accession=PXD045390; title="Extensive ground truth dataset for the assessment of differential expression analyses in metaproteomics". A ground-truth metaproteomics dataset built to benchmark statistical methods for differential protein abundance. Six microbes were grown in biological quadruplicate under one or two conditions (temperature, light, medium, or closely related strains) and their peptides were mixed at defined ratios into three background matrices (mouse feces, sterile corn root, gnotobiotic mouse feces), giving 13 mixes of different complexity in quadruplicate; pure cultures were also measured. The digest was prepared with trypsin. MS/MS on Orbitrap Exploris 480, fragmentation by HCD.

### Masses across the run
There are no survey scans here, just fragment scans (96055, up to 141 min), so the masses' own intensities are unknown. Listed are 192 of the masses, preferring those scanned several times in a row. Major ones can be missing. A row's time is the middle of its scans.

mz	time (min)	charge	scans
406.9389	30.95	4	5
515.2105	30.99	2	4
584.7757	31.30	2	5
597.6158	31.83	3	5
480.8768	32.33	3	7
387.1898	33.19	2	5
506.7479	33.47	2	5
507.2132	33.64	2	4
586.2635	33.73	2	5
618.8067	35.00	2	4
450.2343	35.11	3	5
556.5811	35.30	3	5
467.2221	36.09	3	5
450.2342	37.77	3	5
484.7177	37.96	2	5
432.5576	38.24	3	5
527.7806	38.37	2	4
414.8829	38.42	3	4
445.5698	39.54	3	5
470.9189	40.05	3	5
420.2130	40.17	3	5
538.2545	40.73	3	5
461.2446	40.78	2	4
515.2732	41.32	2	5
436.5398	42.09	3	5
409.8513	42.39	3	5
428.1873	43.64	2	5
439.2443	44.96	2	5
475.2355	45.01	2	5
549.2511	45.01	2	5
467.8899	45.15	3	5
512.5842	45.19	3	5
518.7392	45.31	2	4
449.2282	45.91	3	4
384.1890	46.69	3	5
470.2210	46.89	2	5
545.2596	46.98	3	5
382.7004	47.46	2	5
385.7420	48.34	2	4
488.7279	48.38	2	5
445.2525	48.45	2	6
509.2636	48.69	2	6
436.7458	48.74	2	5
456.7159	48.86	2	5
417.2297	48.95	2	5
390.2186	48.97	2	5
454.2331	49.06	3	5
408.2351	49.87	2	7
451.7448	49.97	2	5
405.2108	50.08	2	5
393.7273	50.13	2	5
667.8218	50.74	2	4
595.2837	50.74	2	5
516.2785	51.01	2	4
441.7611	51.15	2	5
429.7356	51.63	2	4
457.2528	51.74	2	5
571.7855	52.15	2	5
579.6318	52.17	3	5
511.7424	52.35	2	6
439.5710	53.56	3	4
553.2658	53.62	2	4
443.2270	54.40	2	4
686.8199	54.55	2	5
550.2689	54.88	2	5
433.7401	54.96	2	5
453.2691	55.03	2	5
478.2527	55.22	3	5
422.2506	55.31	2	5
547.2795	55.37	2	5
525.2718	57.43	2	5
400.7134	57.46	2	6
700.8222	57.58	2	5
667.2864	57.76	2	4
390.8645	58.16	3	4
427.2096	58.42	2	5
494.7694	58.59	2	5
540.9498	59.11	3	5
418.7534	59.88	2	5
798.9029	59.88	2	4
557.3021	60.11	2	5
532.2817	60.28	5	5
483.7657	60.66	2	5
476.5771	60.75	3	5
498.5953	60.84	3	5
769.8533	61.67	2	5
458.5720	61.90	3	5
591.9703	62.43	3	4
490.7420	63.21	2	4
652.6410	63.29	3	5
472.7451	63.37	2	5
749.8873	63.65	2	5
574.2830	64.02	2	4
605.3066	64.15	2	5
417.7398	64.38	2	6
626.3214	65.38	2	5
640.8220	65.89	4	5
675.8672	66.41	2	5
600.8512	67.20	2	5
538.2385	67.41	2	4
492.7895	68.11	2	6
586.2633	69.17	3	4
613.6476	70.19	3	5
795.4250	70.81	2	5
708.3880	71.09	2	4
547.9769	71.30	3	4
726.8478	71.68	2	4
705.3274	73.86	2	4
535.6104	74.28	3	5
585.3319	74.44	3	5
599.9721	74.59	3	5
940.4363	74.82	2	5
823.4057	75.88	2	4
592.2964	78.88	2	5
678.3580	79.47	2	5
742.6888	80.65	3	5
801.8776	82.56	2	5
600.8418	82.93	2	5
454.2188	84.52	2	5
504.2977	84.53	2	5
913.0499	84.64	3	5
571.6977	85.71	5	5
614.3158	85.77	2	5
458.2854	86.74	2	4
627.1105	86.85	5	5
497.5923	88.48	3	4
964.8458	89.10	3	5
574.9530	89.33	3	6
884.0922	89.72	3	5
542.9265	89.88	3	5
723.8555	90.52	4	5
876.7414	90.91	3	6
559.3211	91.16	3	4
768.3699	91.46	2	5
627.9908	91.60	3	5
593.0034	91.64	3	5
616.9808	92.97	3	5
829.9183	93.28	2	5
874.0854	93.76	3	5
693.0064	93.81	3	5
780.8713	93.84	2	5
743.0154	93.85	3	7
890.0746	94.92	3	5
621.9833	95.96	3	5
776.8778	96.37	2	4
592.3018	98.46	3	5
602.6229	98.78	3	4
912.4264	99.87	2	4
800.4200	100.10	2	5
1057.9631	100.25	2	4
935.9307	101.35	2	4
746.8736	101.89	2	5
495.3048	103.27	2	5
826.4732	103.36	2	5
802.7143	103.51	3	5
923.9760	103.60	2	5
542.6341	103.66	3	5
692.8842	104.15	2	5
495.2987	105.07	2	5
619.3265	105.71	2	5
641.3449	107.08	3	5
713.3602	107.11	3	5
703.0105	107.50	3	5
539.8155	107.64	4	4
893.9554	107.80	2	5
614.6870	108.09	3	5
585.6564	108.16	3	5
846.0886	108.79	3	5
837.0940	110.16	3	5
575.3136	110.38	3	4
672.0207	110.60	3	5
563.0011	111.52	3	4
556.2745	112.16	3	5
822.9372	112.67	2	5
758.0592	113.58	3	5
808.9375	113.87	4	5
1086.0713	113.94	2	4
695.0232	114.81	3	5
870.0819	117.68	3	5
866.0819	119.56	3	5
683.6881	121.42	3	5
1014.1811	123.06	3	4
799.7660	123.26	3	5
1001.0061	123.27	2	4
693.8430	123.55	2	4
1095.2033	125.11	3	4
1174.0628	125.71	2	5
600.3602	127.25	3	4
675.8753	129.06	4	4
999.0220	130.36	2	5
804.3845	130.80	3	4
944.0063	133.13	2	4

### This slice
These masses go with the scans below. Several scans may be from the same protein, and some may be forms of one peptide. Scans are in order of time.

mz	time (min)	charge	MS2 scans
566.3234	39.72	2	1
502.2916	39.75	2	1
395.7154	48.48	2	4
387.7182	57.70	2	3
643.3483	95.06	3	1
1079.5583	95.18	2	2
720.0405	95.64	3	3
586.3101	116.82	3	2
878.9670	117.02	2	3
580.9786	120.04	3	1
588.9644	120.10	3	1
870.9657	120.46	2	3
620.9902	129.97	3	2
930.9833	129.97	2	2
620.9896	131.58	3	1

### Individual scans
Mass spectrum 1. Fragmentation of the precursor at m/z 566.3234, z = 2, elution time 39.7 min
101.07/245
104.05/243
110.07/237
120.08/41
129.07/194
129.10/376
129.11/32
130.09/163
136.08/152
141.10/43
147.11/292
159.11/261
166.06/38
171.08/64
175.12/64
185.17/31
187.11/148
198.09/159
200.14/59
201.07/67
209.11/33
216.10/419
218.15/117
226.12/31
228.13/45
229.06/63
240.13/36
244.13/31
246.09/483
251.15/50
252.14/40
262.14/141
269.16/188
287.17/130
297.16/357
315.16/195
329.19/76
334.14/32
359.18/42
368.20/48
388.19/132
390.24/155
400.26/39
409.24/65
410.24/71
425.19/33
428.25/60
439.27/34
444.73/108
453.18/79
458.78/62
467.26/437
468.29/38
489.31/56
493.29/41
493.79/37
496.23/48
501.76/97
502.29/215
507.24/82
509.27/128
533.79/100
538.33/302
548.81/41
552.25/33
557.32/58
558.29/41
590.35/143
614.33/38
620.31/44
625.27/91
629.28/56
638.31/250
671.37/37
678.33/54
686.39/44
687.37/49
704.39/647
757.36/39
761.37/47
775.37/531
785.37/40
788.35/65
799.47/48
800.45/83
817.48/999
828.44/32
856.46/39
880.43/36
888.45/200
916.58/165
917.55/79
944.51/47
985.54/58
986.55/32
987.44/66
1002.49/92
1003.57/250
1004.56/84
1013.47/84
Peak assignments:
* 147.11 = y1
* 262.14 = y2
* 390.24 = y3
* 489.31 = y4
* 590.35 = y5
* 704.39 = y6
* 817.48 = y7
* 409.24 = y7++
* 458.78 = y8++
* 1003.57 = y9
* 502.29 = y9++
* 129.07 = b2
* 216.10 = b3
* 315.16 = b4
* 428.25 = b5
* 985.54 = b10
* 129.10 = y1-H2O
* 130.09 = y1-NH3
* 244.13 = y2-H2O
* 287.17 = y5-NH3++
* 686.39 = y6-H2O
* 687.37 = y6-NH3
* 799.47 = y7-H2O
* 800.45 = y7-NH3
* 986.55 = y9-NH3
* 493.29 = y9-H2O++
* 493.79 = y9-NH3++
* 198.09 = b3-H2O
* 297.16 = b4-H2O
* 410.24 = b5-H2O
* 101.07 = a2
* 400.26 = a5
* 557.32 = prec-H2O++
* 159.11 = int(SV-CO)
* 187.11 = int(SV)
* 200.14 = int(IN-CO)
* 228.13 = int(IN)
Proposed peptide: GASVINTVKDK (confidence 99%)
Source protein: Elongation factor G (fusA, Q1MIE4, Rhizobium johnstonii)
Likely co-fragmented peptide: MNIHEYQAK, 2+, precursor 567.27. Ions: y2 218.15, b2 246.09, b3 359.18, b4 496.23, y4 509.27, y5 638.31, y6 775.37, y7 888.45, b8 987.44

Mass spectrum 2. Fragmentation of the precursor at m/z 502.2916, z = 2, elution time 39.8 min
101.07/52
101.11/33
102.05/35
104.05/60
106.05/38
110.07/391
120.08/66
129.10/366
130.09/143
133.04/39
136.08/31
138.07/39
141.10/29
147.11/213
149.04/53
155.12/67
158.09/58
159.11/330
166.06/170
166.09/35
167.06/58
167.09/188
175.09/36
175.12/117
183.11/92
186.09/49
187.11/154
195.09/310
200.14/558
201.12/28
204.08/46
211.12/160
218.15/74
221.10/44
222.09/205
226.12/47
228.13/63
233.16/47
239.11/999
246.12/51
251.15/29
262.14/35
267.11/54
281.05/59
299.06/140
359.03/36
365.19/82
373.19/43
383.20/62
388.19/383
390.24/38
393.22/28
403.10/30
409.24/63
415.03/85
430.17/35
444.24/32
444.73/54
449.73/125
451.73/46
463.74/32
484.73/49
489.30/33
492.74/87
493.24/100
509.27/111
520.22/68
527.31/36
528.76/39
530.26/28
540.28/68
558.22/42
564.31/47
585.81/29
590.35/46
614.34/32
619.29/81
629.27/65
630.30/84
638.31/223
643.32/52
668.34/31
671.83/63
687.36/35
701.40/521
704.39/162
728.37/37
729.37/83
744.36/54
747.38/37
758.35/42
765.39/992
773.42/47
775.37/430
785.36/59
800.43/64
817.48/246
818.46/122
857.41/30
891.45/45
Compared with scan 1, the neutral mass is about 128.06 Da lighter. Shared peaks include scan 1's y1, y2, y3, y4, y5, y6, y7 and y7++. Moved by the same mass: that scan's b4 to 187.11 (b2 here).
Peak assignments:
* 147.11 = y1
* 262.14 = y2
* 390.24 = y3
* 489.30 = y4
* 590.35 = y5
* 704.39 = y6
* 817.48 = y7
* 409.24 = y7++
* 187.11 = b2
* 614.34 = b6
* 129.10 = y1-H2O
* 130.09 = y1-NH3
* 159.11 = a2
* 101.11 = imm. K
Proposed peptide: SVINTVKDK (confidence 90%)
Source protein: Elongation factor G (fusA, Q1MIE4, Rhizobium johnstonii)

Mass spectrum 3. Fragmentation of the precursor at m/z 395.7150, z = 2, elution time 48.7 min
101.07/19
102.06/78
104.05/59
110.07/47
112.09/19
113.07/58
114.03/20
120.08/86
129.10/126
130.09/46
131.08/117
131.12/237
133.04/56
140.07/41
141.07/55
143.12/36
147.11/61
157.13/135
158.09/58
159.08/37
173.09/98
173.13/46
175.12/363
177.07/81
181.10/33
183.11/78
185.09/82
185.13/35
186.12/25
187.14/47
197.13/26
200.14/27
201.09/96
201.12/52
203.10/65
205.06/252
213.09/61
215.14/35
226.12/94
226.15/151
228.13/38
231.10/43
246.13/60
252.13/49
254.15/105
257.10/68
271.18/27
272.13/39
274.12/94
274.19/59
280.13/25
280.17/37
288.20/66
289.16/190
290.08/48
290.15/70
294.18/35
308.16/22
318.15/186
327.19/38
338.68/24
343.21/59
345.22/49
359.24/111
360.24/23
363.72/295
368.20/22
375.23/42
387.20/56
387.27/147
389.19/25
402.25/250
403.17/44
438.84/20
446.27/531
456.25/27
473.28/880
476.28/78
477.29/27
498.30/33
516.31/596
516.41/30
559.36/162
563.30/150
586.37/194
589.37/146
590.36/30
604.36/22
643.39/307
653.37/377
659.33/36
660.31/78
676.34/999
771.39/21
Peak assignments:
* 175.12 = y1
* 289.16 = y2
* 402.25 = y3
* 473.28 = y4
* 586.37 = y5
* 643.39 = y6
* 205.06 = b2
* 318.15 = b3
* 389.19 = b4
* 158.09 = y1-NH3
* 272.13 = y2-NH3
* 456.25 = y4-NH3
* 141.07 = b2-CH4SO
* 254.15 = b3-CH4SO
* 177.07 = a2
* 290.15 = a3
* 363.72 = prec-CH4SO++
* 387.20 = prec-NH3++
* 104.05 = imm. M
* 112.09 = imm. R-NH3
Proposed peptide: M[Oxidation]GLALNR (confidence 99%)
Source protein: Elongation factor G (fusA, Q1MIE4, Rhizobium johnstonii)

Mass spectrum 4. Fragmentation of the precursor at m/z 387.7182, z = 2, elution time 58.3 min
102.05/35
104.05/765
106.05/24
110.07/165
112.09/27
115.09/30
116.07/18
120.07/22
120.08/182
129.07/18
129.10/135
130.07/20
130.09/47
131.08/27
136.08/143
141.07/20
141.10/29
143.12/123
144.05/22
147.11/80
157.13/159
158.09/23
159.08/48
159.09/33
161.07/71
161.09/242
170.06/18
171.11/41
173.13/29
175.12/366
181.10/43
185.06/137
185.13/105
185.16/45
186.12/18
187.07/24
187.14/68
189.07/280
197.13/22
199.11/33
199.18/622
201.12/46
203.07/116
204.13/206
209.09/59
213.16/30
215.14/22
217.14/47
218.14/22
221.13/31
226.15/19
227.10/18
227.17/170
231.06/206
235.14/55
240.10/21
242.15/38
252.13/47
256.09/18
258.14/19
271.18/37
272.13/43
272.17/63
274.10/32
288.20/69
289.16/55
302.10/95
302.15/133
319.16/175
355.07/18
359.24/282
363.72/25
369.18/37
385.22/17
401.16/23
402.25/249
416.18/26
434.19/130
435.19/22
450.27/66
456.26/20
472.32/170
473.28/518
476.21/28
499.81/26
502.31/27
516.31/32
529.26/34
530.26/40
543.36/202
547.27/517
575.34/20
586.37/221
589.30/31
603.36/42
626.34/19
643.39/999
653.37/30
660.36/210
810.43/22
Against scan 3, this peptide measures about 15.99 Da lighter. Recurring here: that scan's y1, y2, y3, y4, y5 and y6. Shifted by that mass: that scan's b2 to 189.07, b3 to 302.15.
Peak assignments:
* 175.12 = y1
* 289.16 = y2
* 402.25 = y3
* 473.28 = y4
* 586.37 = y5
* 643.39 = y6
* 189.07 = b2
* 302.15 = b3
* 158.09 = y1-NH3
* 272.13 = y2-NH3
* 456.26 = y4-NH3
* 161.07 = a2
* 242.15 = int(GLA)
* 104.05 = imm. M
* 112.09 = imm. R-NH3
Proposed peptide: MGLALNR (confidence 99%)
Source protein: Elongation factor G (fusA, Q1MIE4, Rhizobium johnstonii)

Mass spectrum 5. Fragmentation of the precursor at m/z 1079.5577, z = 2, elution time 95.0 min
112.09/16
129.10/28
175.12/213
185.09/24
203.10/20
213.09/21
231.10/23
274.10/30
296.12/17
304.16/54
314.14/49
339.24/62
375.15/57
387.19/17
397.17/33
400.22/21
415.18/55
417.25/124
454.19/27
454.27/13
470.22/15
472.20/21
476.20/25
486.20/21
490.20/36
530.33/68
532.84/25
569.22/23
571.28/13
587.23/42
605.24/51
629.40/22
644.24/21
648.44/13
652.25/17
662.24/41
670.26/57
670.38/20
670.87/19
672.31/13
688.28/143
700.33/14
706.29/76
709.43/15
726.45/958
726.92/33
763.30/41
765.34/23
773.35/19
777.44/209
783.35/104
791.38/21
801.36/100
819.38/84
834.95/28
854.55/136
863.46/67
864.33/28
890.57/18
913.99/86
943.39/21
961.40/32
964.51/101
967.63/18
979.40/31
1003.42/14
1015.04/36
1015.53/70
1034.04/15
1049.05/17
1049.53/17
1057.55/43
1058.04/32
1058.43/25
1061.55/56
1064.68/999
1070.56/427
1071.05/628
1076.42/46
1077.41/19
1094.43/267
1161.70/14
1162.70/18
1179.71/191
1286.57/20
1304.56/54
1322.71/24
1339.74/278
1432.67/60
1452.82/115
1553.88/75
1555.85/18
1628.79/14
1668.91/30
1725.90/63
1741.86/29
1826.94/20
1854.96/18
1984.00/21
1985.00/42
Peak assignments:
* 175.12 = y1
* 304.16 = y2
* 417.25 = y3
* 530.33 = y4
* 629.40 = y5
* 726.45 = y6
* 854.55 = y7
* 967.63 = y8
* 1064.68 = y9
* 532.84 = y9++
* 1179.71 = y10
* 1339.74 = y11
* 670.38 = y11++
* 1452.82 = y12
* 726.92 = y12++
* 1553.88 = y13
* 777.44 = y13++
* 1668.91 = y14
* 834.95 = y14++
* 1725.90 = y15
* 863.46 = y15++
* 913.99 = y16++
* 964.51 = y17++
* 1015.04 = y18++
* 231.10 = b2
* 605.24 = b6
* 706.29 = b7
* 819.38 = b8
* 979.40 = b9
* 1094.43 = b10
* 1304.56 = b12
* 1432.67 = b13
* 1628.79 = b15
* 1741.86 = b16
* 1854.96 = b17
* 1984.00 = b18
* 400.22 = y3-NH3
* 709.43 = y6-NH3
* 1161.70 = y10-H2O
* 1322.71 = y11-NH3
* 213.09 = b2-H2O
* 314.14 = b3-H2O
* 415.18 = b4-H2O
* 472.20 = b5-H2O
* 587.23 = b6-H2O
* 688.28 = b7-H2O
* 801.36 = b8-H2O
* 961.40 = b9-H2O
* 1076.42 = b10-H2O
* 1286.57 = b12-H2O
* 203.10 = a2
* 791.38 = a8
* 1070.56 = prec-H2O++
* 1071.05 = prec-NH3++
* 274.10 = int(TGD)
* 339.24 = int(PLK)
* 375.15 = int(TTGD)
* 387.19 = int(GDTL)
* 454.27 = int(DPLK)
* 486.20 = int(LC[Carbamidomethyl]DP)
* 648.44 = int(PLKPVI)
* 112.09 = imm. R-NH3
* 1162.70 = y10-H2O iso1
* 1985.00 = b18 iso1
Proposed peptide: ETTTGDTLC[Carbamidomethyl]DPLKPVILER (confidence 99%)
Source protein: Elongation factor G (fusA, Q1MIE4, Rhizobium johnstonii)

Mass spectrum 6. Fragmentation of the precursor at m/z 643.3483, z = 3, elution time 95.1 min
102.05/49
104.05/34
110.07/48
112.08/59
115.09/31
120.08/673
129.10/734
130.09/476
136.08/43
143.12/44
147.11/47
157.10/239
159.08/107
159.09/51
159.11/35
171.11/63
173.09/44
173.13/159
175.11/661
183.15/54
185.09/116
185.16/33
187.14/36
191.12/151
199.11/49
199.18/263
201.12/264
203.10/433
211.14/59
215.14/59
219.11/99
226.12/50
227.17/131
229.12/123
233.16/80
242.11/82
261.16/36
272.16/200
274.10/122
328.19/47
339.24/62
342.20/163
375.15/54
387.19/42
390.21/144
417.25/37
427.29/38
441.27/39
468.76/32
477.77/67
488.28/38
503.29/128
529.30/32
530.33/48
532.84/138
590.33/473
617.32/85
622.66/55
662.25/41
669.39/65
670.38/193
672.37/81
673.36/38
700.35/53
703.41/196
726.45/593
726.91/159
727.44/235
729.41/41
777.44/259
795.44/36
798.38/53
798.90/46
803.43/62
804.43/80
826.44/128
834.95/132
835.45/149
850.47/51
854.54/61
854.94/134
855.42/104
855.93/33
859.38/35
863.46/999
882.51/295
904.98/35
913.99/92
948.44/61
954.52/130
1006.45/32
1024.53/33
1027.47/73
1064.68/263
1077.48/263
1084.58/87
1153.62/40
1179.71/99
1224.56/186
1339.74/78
Relative to scan 5, this peptide measures about 230.08 Da lighter. Recurring here: scan 5's y10, y11, y11++, y12++, y13++, y14++, y15++ and y16++.
Peak assignments:
* 417.25 = y3
* 530.33 = y4
* 726.45 = y6
* 1064.68 = y9
* 532.84 = y9++
* 1179.71 = y10
* 1339.74 = y11
* 670.38 = y11++
* 726.91 = y12++
* 777.44 = y13++
* 834.95 = y14++
* 863.46 = y15++
* 913.99 = y16++
* 203.10 = b2
* 375.15 = b4
* 826.44 = y14-NH3++
* 904.98 = y16-H2O++
* 185.09 = b2-H2O
* 242.11 = b3-H2O
* 175.11 = a2
* 274.10 = int(TGD)
* 339.24 = int(PLK)
* 387.19 = int(GDTL)
* 102.05 = imm. E
* 835.45 = y14++ iso1
Proposed peptide: TTGDTLC[Carbamidomethyl]DPLKPVILER (confidence 90%)
Source protein: Elongation factor G (fusA, Q1MIE4, Rhizobium johnstonii)

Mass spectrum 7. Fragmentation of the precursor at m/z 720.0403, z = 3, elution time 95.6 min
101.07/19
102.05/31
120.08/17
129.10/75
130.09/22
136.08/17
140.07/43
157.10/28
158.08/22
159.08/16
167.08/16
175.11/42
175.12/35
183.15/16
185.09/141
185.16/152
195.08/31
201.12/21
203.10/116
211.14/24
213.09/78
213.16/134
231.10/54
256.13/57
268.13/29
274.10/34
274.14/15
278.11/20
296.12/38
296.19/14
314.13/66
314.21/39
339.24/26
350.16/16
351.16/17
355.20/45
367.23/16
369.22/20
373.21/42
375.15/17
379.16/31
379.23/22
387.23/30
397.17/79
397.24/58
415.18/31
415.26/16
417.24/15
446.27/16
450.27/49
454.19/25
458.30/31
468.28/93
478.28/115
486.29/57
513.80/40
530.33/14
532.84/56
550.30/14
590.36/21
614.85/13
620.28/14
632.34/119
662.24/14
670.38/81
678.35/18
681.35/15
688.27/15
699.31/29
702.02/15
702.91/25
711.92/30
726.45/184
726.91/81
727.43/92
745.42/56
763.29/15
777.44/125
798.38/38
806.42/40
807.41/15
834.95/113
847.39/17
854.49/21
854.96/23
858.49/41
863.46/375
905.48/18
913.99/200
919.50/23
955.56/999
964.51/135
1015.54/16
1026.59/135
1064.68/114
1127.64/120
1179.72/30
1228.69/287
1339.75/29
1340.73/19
Same neutral mass as scan 5, at another charge. Recurring here: scan 5's y11, y11++, y12++, y13++, y14++, y15++, y16++ and y17++.
Peak assignments:
* 175.12 = y1
* 417.24 = y3
* 530.33 = y4
* 726.45 = y6
* 1064.68 = y9
* 532.84 = y9++
* 1179.72 = y10
* 590.36 = y10++
* 1339.75 = y11
* 670.38 = y11++
* 726.91 = y12++
* 777.44 = y13++
* 834.95 = y14++
* 863.46 = y15++
* 913.99 = y16++
* 964.51 = y17++
* 231.10 = b2
* 854.96 = y15-NH3++
* 905.48 = y16-NH3++
* 213.09 = b2-H2O
* 314.13 = b3-H2O
* 415.18 = b4-H2O
* 688.27 = b7-H2O
* 102.05 = a1
* 203.10 = a2
* 274.10 = int(TGD)
* 339.24 = int(PLK)
* 375.15 = int(TTGD)
Proposed peptide: ETTTGDTLC[Carbamidomethyl]DPLKPVILER (confidence 99%)
Source protein: Elongation factor G (fusA, Q1MIE4, Rhizobium johnstonii)
Likely co-fragmented peptide: IVTTAPLIGEAISR, 2+, precursor 720.92. Ions: b2 213.16, b3 314.21, b4 415.26, y4 446.27, b5 486.29, y6 632.34, y7 745.42, y9 955.56, y10 1026.59, y11 1127.64, y12 1228.69

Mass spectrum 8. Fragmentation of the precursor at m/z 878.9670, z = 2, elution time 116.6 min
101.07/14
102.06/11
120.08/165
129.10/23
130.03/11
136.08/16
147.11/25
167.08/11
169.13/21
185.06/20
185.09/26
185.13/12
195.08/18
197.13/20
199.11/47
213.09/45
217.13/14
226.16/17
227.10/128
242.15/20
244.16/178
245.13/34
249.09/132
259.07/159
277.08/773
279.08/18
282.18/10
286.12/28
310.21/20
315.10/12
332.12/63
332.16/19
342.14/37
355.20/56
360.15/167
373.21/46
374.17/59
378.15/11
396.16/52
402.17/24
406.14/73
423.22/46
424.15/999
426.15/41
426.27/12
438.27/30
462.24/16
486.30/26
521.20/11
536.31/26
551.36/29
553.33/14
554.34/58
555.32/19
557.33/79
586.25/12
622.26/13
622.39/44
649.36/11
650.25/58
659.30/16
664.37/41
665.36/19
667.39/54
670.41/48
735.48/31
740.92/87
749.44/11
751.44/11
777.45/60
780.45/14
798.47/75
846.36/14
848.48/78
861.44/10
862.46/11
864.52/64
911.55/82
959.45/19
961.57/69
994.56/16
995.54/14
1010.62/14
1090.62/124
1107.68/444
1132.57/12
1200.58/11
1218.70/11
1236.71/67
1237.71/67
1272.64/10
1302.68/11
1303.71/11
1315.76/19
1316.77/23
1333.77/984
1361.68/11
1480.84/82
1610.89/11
Peak assignments:
* 147.11 = y1
* 244.16 = y2
* 373.21 = y3
* 486.30 = y4
* 557.33 = y5
* 670.41 = y6
* 798.47 = y7
* 911.55 = y8
* 1010.62 = y9
* 1107.68 = y10
* 554.34 = y10++
* 1236.71 = y11
* 1333.77 = y12
* 667.39 = y12++
* 1480.84 = y13
* 740.92 = y13++
* 277.08 = b2
* 424.15 = b3
* 521.20 = b4
* 650.25 = b5
* 846.36 = b7
* 959.45 = b8
* 1200.58 = b10
* 129.10 = y1-H2O
* 226.16 = y2-H2O
* 355.20 = y3-H2O
* 1218.70 = y11-H2O
* 1315.76 = y12-H2O
* 213.09 = b2-CH4SO
* 259.07 = b2-H2O
* 360.15 = b3-CH4SO
* 406.14 = b3-H2O
* 586.25 = b5-CH4SO
* 249.09 = a2
* 396.16 = a3
* 169.13 = int(PV-CO)
* 185.13 = int(IA)
* 197.13 = int(PV)
* 199.11 = int(PE-CO)
* 217.13 = int(FP-CO)
* 227.10 = int(PE)
* 242.15 = int(IQ)
* 245.13 = int(FP)
* 310.21 = int(PVI)
* 374.17 = int(EFP)
* 423.22 = int(PEPV)
* 426.27 = int(IQIA)
* 438.27 = int(PVIQ)
* 536.31 = int(PEPVI)
* 551.36 = int(PVIQI)
* 622.39 = int(PVIQIA)
* 664.37 = int(PEPVIQ)
* 101.07 = imm. Q
* 102.06 = imm. E
* 120.08 = imm. F
* 1237.71 = y11 iso1
* 1316.77 = y12-H2O iso1
Proposed peptide: M[Oxidation]EFPEPVIQIAIEPK (confidence 99%)
Source protein: Elongation factor G (fusA, Q1MIE4, Rhizobium johnstonii)

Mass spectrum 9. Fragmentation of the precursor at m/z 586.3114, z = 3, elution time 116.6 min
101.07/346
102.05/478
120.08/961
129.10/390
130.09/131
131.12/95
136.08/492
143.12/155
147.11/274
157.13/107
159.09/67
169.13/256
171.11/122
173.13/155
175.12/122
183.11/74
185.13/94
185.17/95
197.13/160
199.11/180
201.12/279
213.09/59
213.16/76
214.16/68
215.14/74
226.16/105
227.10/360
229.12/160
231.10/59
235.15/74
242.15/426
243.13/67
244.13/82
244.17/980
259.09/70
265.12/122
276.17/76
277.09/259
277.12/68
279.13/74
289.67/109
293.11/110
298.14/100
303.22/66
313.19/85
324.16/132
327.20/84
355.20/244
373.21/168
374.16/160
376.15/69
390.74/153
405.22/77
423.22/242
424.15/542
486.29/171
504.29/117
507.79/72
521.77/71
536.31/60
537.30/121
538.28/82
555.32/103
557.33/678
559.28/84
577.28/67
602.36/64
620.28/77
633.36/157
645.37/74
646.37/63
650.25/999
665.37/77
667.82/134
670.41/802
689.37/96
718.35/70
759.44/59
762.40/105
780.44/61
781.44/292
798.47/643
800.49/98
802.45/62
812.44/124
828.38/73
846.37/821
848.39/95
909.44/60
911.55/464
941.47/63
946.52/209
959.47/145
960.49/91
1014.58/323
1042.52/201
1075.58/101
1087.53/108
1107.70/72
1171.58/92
Same neutral mass as scan 8, in a different charge state and at about the same time. Shared peaks include scan 8's y1, y2, y3, y4, y5, y6, y7 and y8.
Peak assignments:
* 147.11 = y1
* 244.17 = y2
* 373.21 = y3
* 486.29 = y4
* 557.33 = y5
* 670.41 = y6
* 798.47 = y7
* 911.55 = y8
* 537.30 = y14+++
* 277.09 = b2
* 424.15 = b3
* 650.25 = b5
* 846.37 = b7
* 129.10 = y1-H2O
* 130.09 = y1-NH3
* 226.16 = y2-H2O
* 355.20 = y3-H2O
* 781.44 = y7-NH3
* 390.74 = y7-H2O++
* 213.09 = b2-CH4SO
* 157.13 = int(IA-CO)
* 169.13 = int(PV-CO)
* 185.13 = int(IA)
* 185.17 = int(VI-CO)
* 197.13 = int(PV)
* 199.11 = int(PE-CO)
* 213.16 = int(VI)
* 214.16 = int(IQ-CO)
* 215.14 = int(IE-CO)
* 227.10 = int(PE)
* 242.15 = int(IQ)
* 243.13 = int(IE)
* 277.12 = int(EF)
* 313.19 = int(QIA)
* 324.16 = int(PEP)
* 423.22 = int(PEPV)
* 536.31 = int(PEPVI)
* 101.07 = imm. Q
* 102.05 = imm. E
* 120.08 = imm. F
Proposed peptide: M[Oxidation]EFPEPVIQIAIEPK (confidence 99%)
Source protein: Elongation factor G (fusA, Q1MIE4, Rhizobium johnstonii)

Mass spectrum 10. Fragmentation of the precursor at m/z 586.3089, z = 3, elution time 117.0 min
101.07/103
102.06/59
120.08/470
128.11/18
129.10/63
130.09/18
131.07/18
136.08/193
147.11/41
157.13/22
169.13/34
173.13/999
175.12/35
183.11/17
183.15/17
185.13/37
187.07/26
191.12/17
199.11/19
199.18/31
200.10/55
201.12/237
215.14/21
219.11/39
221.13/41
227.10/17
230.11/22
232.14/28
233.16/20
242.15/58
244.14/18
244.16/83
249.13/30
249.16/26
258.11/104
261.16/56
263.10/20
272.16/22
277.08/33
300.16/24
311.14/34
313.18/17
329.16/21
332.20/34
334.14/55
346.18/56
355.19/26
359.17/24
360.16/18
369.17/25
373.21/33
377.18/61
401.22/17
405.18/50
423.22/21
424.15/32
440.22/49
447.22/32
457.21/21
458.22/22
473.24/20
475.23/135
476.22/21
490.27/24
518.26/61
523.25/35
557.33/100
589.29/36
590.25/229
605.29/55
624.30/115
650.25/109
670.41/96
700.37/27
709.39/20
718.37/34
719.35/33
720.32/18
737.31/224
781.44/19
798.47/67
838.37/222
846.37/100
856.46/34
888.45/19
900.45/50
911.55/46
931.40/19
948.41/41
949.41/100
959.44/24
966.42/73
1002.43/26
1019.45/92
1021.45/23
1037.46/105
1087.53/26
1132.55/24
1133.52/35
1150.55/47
Same precursor as scan 9 and at about the same time. Shared peaks include scan 9's b7, y1, y2, y3, y5, y6, y7 and y8.
Peak assignments:
* 147.11 = y1
* 244.16 = y2
* 373.21 = y3
* 557.33 = y5
* 670.41 = y6
* 798.47 = y7
* 911.55 = y8
* 277.08 = b2
* 424.15 = b3
* 650.25 = b5
* 846.37 = b7
* 129.10 = y1-H2O
* 130.09 = y1-NH3
* 355.19 = y3-H2O
* 781.44 = y7-NH3
* 360.16 = b3-CH4SO
* 457.21 = b4-CH4SO
* 313.18 = int(QIA)
* 423.22 = int(PEPV)
* 101.07 = imm. Q
* 102.06 = imm. E
* 120.08 = imm. F
Proposed peptide: M[Oxidation]EFPEPVIQIAIEPK (confidence 99%)
Source protein: Elongation factor G (fusA, Q1MIE4, Rhizobium johnstonii)

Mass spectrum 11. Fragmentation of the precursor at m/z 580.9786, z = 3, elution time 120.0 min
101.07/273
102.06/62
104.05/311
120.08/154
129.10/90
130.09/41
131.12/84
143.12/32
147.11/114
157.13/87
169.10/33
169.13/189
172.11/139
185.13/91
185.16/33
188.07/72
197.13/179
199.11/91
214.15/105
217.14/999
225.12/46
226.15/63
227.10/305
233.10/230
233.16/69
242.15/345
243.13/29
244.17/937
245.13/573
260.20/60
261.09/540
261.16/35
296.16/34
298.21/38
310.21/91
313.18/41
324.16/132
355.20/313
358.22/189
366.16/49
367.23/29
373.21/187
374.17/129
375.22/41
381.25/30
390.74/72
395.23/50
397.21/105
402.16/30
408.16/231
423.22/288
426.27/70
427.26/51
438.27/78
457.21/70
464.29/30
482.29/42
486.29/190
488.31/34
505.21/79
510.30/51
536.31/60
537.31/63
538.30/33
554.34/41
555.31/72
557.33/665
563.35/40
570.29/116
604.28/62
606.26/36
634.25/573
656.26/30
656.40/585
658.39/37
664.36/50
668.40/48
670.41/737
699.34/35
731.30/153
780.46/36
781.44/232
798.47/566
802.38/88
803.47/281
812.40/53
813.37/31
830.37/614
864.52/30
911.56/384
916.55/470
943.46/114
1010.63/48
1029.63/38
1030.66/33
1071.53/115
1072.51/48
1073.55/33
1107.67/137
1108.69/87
Against scan 10, the neutral mass is about 15.99 Da lighter. The peaks in common include scan 10's y1, y2, y3, y5, y6, y7 and y8. Moved by the same mass: scan 10's b2 to 261.09, b3 to 408.16, b5 to 634.25, b7 to 830.37.
Peak assignments:
* 147.11 = y1
* 244.17 = y2
* 373.21 = y3
* 486.29 = y4
* 557.33 = y5
* 670.41 = y6
* 798.47 = y7
* 911.56 = y8
* 1010.63 = y9
* 1107.67 = y10
* 554.34 = y10++
* 261.09 = b2
* 408.16 = b3
* 505.21 = b4
* 634.25 = b5
* 731.30 = b6
* 830.37 = b7
* 943.46 = b8
* 1071.53 = b9
* 129.10 = y1-H2O
* 130.09 = y1-NH3
* 226.15 = y2-H2O
* 355.20 = y3-H2O
* 780.46 = y7-H2O
* 781.44 = y7-NH3
* 390.74 = y7-H2O++
* 658.39 = y12-H2O++
* 233.10 = a2
* 606.26 = a5
* 802.38 = a7
* 157.13 = int(IA-CO)
* 169.13 = int(PV-CO)
* 185.13 = int(IA)
* 197.13 = int(PV)
* 199.11 = int(PE-CO)
* 214.15 = int(IQ-CO)
* 227.10 = int(PE)
* 242.15 = int(IQ)
* 298.21 = int(IAI)
* 310.21 = int(PVI)
* 313.18 = int(QIA)
* 324.16 = int(PEP)
* 374.17 = int(EFP)
* 423.22 = int(PEPV)
* 426.27 = int(IQIA)
* 438.27 = int(PVIQ)
* 536.31 = int(PEPVI)
* 101.07 = imm. Q
* 102.06 = imm. E
* 104.05 = imm. M
* 120.08 = imm. F
Proposed peptide: MEFPEPVIQIAIEPK (confidence 99%)
Source protein: Elongation factor G (fusA, Q1MIE4, Rhizobium johnstonii)
Likely co-fragmented peptide: MILFPAIDLK, 2+, precursor 580.84. Ions: b2 245.13, y2 260.20, b3 358.22, y3 375.22, y4 488.31, y6 656.40, y7 803.47, y8 916.55, y9 1029.63

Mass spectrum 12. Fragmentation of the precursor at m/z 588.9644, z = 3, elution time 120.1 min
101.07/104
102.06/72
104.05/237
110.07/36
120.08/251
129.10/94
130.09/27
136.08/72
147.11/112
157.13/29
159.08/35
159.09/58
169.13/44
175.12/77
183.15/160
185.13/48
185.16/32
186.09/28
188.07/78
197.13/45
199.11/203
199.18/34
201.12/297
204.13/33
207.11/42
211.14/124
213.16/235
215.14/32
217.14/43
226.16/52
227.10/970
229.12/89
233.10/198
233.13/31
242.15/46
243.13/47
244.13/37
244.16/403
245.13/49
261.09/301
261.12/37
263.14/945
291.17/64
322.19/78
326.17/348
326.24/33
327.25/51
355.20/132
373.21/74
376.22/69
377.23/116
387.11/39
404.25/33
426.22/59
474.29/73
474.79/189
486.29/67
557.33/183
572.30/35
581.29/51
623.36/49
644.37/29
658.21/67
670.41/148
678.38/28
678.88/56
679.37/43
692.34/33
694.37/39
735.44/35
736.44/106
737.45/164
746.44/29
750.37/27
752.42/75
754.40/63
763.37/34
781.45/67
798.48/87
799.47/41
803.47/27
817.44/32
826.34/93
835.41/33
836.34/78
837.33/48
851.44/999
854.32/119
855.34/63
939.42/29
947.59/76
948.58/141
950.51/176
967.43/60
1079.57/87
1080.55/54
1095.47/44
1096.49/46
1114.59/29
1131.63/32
Relative to scan 11, this peptide measures about 23.96 Da heavier. Shared peaks include that scan's b2, y1, y2, y3, y4, y5, y6 and y7. Shifted by that mass: scan 11's b5 to 658.21, b7 to 854.32, b8 to 967.43, b9 to 1095.47.
Peak assignments:
* 147.11 = y1
* 244.16 = y2
* 373.21 = y3
* 486.29 = y4
* 557.33 = y5
* 670.41 = y6
* 798.48 = y7
* 679.37 = y12++
* 261.09 = b2
* 658.21 = b5
* 854.32 = b7
* 967.43 = b8
* 1095.47 = b9
* 129.10 = y1-H2O
* 130.09 = y1-NH3
* 226.16 = y2-H2O
* 355.20 = y3-H2O
* 781.45 = y7-NH3
* 836.34 = b7-H2O
* 233.10 = a2
* 826.34 = a7
* 939.42 = a8
* 101.07 = imm. Q
* 102.06 = imm. E
* 104.05 = imm. M
* 120.08 = imm. F
Proposed peptide: MEFPEPVIQIAIEPK and an aluminium ion in place of three protons (+23.958 Da), position not fixed by the fragments (confidence 90%)
Source protein: Elongation factor G (fusA, Q1MIE4, Rhizobium johnstonii)

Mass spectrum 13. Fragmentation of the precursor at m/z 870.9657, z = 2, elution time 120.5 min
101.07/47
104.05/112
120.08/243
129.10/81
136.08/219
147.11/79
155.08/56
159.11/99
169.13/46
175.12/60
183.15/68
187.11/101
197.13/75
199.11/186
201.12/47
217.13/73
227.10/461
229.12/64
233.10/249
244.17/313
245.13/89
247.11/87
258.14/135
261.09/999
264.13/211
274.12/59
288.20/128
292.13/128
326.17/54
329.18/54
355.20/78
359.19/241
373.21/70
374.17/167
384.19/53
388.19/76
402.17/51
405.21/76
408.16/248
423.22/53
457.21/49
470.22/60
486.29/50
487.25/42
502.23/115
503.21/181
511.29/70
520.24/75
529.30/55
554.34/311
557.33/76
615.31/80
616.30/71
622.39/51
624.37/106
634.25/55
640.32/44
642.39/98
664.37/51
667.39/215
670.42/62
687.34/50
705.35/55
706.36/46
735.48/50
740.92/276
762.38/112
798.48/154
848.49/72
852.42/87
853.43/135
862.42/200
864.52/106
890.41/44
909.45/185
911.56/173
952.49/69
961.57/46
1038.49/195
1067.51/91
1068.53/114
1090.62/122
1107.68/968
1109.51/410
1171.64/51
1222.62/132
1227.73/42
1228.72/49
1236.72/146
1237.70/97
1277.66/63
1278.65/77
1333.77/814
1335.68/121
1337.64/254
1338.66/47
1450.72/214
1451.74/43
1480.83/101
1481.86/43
Same neutral mass as scan 11, at another charge and at about the same time. Shared peaks include that scan's y3, y4, y5, y6, y7, y8, y10 and y10++.
Peak assignments:
* 147.11 = y1
* 244.17 = y2
* 373.21 = y3
* 486.29 = y4
* 557.33 = y5
* 670.42 = y6
* 798.48 = y7
* 911.56 = y8
* 1107.68 = y10
* 554.34 = y10++
* 1236.72 = y11
* 1333.77 = y12
* 667.39 = y12++
* 1480.83 = y13
* 740.92 = y13++
* 261.09 = b2
* 408.16 = b3
* 634.25 = b5
* 129.10 = y1-H2O
* 355.20 = y3-H2O
* 233.10 = a2
* 169.13 = int(PV-CO)
* 197.13 = int(PV)
* 199.11 = int(PE-CO)
* 217.13 = int(FP-CO)
* 227.10 = int(PE)
* 245.13 = int(FP)
* 326.17 = int(EPV)
* 374.17 = int(EFP)
* 423.22 = int(PEPV)
* 503.21 = int(EFPE)
* 622.39 = int(PVIQIA)
* 664.37 = int(PEPVIQ)
* 101.07 = imm. Q
* 104.05 = imm. M
* 120.08 = imm. F
Proposed peptide: MEFPEPVIQIAIEPK (confidence 99%)
Source protein: Elongation factor G (fusA, Q1MIE4, Rhizobium johnstonii)
Likely co-fragmented peptide: QYLDIAEFFQQPDK, 2+, precursor 871.42. Ions: b2 292.13, y3 359.19, b3 405.21, y4 487.25, b4 520.24, y5 615.31, y6 762.38, y7 909.45, y8 1038.49, y10 1222.62, y11 1337.64, y12 1450.72

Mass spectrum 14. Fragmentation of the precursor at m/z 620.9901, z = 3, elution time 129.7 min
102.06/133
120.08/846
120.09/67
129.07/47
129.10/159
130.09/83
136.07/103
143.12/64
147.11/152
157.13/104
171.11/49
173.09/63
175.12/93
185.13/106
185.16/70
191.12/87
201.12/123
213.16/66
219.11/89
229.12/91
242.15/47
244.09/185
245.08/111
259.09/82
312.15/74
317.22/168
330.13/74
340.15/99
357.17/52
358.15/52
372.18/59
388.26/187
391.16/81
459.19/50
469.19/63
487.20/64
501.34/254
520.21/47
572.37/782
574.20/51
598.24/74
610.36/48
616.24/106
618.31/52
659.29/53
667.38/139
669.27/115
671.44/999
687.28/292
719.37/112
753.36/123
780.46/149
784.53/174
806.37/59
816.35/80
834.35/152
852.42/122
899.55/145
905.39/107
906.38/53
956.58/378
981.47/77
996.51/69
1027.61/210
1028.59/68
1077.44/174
Peak assignments:
* 147.11 = y1
* 317.22 = y3
* 388.26 = y4
* 501.34 = y5
* 572.37 = y6
* 671.44 = y7
* 784.53 = y8
* 899.55 = y9
* 956.58 = y10
* 1027.61 = y11
* 245.08 = b2
* 358.15 = b3
* 487.20 = b4
* 616.24 = b5
* 687.28 = b6
* 834.35 = b7
* 905.39 = b8
* 1077.44 = b10
* 129.10 = y1-H2O
* 130.09 = y1-NH3
* 340.15 = b3-H2O
* 469.19 = b4-H2O
* 598.24 = b5-H2O
* 669.27 = b6-H2O
* 102.06 = a1
* 659.29 = a6
* 129.07 = int(AG)
* 143.12 = int(VA-CO)
* 157.13 = int(AL-CO)
* 171.11 = int(VA)
* 185.13 = int(AL)
* 185.16 = int(IV-CO)
* 191.12 = int(AF-CO)
* 201.12 = int(DI-CO)
* 213.16 = int(IV)
* 219.11 = int(AF)
* 229.12 = int(DI)
* 242.15 = int(LAG)
* 244.09 = int(AGD)
* 259.09 = int(EE)
* 330.13 = int(EEA)
* 357.17 = int(AGDI)
* 391.16 = int(FAGD)
* 120.08 = imm. F
Proposed peptide: EDIEEAFAGDIVALAGLK (confidence 99%)
Source protein: Elongation factor G (fusA, Q1MIE4, Rhizobium johnstonii)

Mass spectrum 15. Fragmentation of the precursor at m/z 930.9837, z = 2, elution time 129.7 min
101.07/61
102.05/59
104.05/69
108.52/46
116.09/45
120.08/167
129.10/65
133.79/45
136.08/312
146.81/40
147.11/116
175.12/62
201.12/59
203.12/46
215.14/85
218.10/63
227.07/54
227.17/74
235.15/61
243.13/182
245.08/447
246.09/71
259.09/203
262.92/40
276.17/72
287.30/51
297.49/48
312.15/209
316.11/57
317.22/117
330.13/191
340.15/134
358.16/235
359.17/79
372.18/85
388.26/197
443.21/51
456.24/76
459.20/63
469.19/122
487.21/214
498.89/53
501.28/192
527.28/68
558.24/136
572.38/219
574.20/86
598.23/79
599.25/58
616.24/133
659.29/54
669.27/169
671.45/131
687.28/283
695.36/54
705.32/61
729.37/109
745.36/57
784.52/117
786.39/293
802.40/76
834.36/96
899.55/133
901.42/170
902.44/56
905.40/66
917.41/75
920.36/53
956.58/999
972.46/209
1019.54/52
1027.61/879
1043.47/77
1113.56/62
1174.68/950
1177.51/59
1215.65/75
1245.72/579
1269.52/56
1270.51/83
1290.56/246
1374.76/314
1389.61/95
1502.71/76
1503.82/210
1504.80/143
Same neutral mass as scan 14, at another charge and at about the same time. The peaks in common include that scan's y3, y4, y6, y7, y8, y9, y10 and y11.
Peak assignments:
* 147.11 = y1
* 317.22 = y3
* 388.26 = y4
* 572.38 = y6
* 671.45 = y7
* 784.52 = y8
* 899.55 = y9
* 956.58 = y10
* 1027.61 = y11
* 1174.68 = y12
* 1245.72 = y13
* 1374.76 = y14
* 1503.82 = y15
* 245.08 = b2
* 358.16 = b3
* 487.21 = b4
* 616.24 = b5
* 687.28 = b6
* 834.36 = b7
* 905.40 = b8
* 129.10 = y1-H2O
* 227.07 = b2-H2O
* 340.15 = b3-H2O
* 469.19 = b4-H2O
* 598.23 = b5-H2O
* 669.27 = b6-H2O
* 102.05 = a1
* 215.14 = int(IE-CO)
* 243.13 = int(IE)
* 259.09 = int(EE)
* 330.13 = int(EEA)
* 372.18 = int(IEE)
* 443.21 = int(IEEA)
* 120.08 = imm. F
Proposed peptide: EDIEEAFAGDIVALAGLK (confidence 99%)
Source protein: Elongation factor G (fusA, Q1MIE4, Rhizobium johnstonii)
Likely co-fragmented peptide: NMITGAAQM[Oxidation]DGAILVC[Carbamidomethyl]SAADGPMPQTR, 3+, precursor 931.43. Ions: y1 175.12, b2 246.09, y2 276.17, y4 501.28, y6 729.37, y7 786.39, y8 901.42, y9 972.46, y12 1290.56, y14 1502.71

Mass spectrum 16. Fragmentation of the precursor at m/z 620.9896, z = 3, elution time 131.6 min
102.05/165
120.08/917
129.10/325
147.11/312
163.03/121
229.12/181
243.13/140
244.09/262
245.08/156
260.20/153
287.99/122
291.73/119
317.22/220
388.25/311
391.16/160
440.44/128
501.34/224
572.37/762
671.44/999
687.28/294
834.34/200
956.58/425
Same precursor as scan 14, but 2 min later. The peaks in common include that scan's b7, y1, y3, y4, y5, y6, y7 and y10.
Peak assignments:
* 147.11 = y1
* 260.20 = y2
* 317.22 = y3
* 388.25 = y4
* 501.34 = y5
* 572.37 = y6
* 671.44 = y7
* 956.58 = y10
* 245.08 = b2
* 687.28 = b6
* 834.34 = b7
* 129.10 = y1-H2O
* 102.05 = a1
* 229.12 = int(DI)
* 243.13 = int(IE)
* 244.09 = int(AGD)
* 391.16 = int(FAGD)
* 120.08 = imm. F
Proposed peptide: EDIEEAFAGDIVALAGLK (confidence 99%)
Source protein: Elongation factor G (fusA, Q1MIE4, Rhizobium johnstonii)

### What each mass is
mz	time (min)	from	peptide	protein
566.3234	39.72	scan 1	GASVINTVKDK	fusA
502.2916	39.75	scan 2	SVINTVKDK	fusA
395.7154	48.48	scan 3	M[Oxidation]GLALNR	fusA
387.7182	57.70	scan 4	MGLALNR	fusA
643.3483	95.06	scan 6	TTGDTLC[Carbamidomethyl]DPLKPVILER	fusA
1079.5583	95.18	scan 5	ETTTGDTLC[Carbamidomethyl]DPLKPVILER	fusA
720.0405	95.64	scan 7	ETTTGDTLC[Carbamidomethyl]DPLKPVILER	fusA
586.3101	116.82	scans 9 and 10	M[Oxidation]EFPEPVIQIAIEPK	fusA
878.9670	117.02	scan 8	M[Oxidation]EFPEPVIQIAIEPK	fusA
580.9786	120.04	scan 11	MEFPEPVIQIAIEPK	fusA
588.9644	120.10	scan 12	MEFPEPVIQIAIEPK, carrying an aluminium ion in place of three protons (+23.958 Da) at an undetermined site	fusA
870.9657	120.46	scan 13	MEFPEPVIQIAIEPK	fusA
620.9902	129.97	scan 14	EDIEEAFAGDIVALAGLK	fusA
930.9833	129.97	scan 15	EDIEEAFAGDIVALAGLK	fusA
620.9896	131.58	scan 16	EDIEEAFAGDIVALAGLK	fusA

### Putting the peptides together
- Scans 1, 2, 3, 4, 5, 6, 7, 8, 9, 10, 11, 12, 13, 14, 15 and 16: 7 peptides of Elongation factor G (fusA, Q1MIE4, Rhizobium johnstonii). These scans cover residues 343-353, 369-420 and 428-434 of its 699 residues.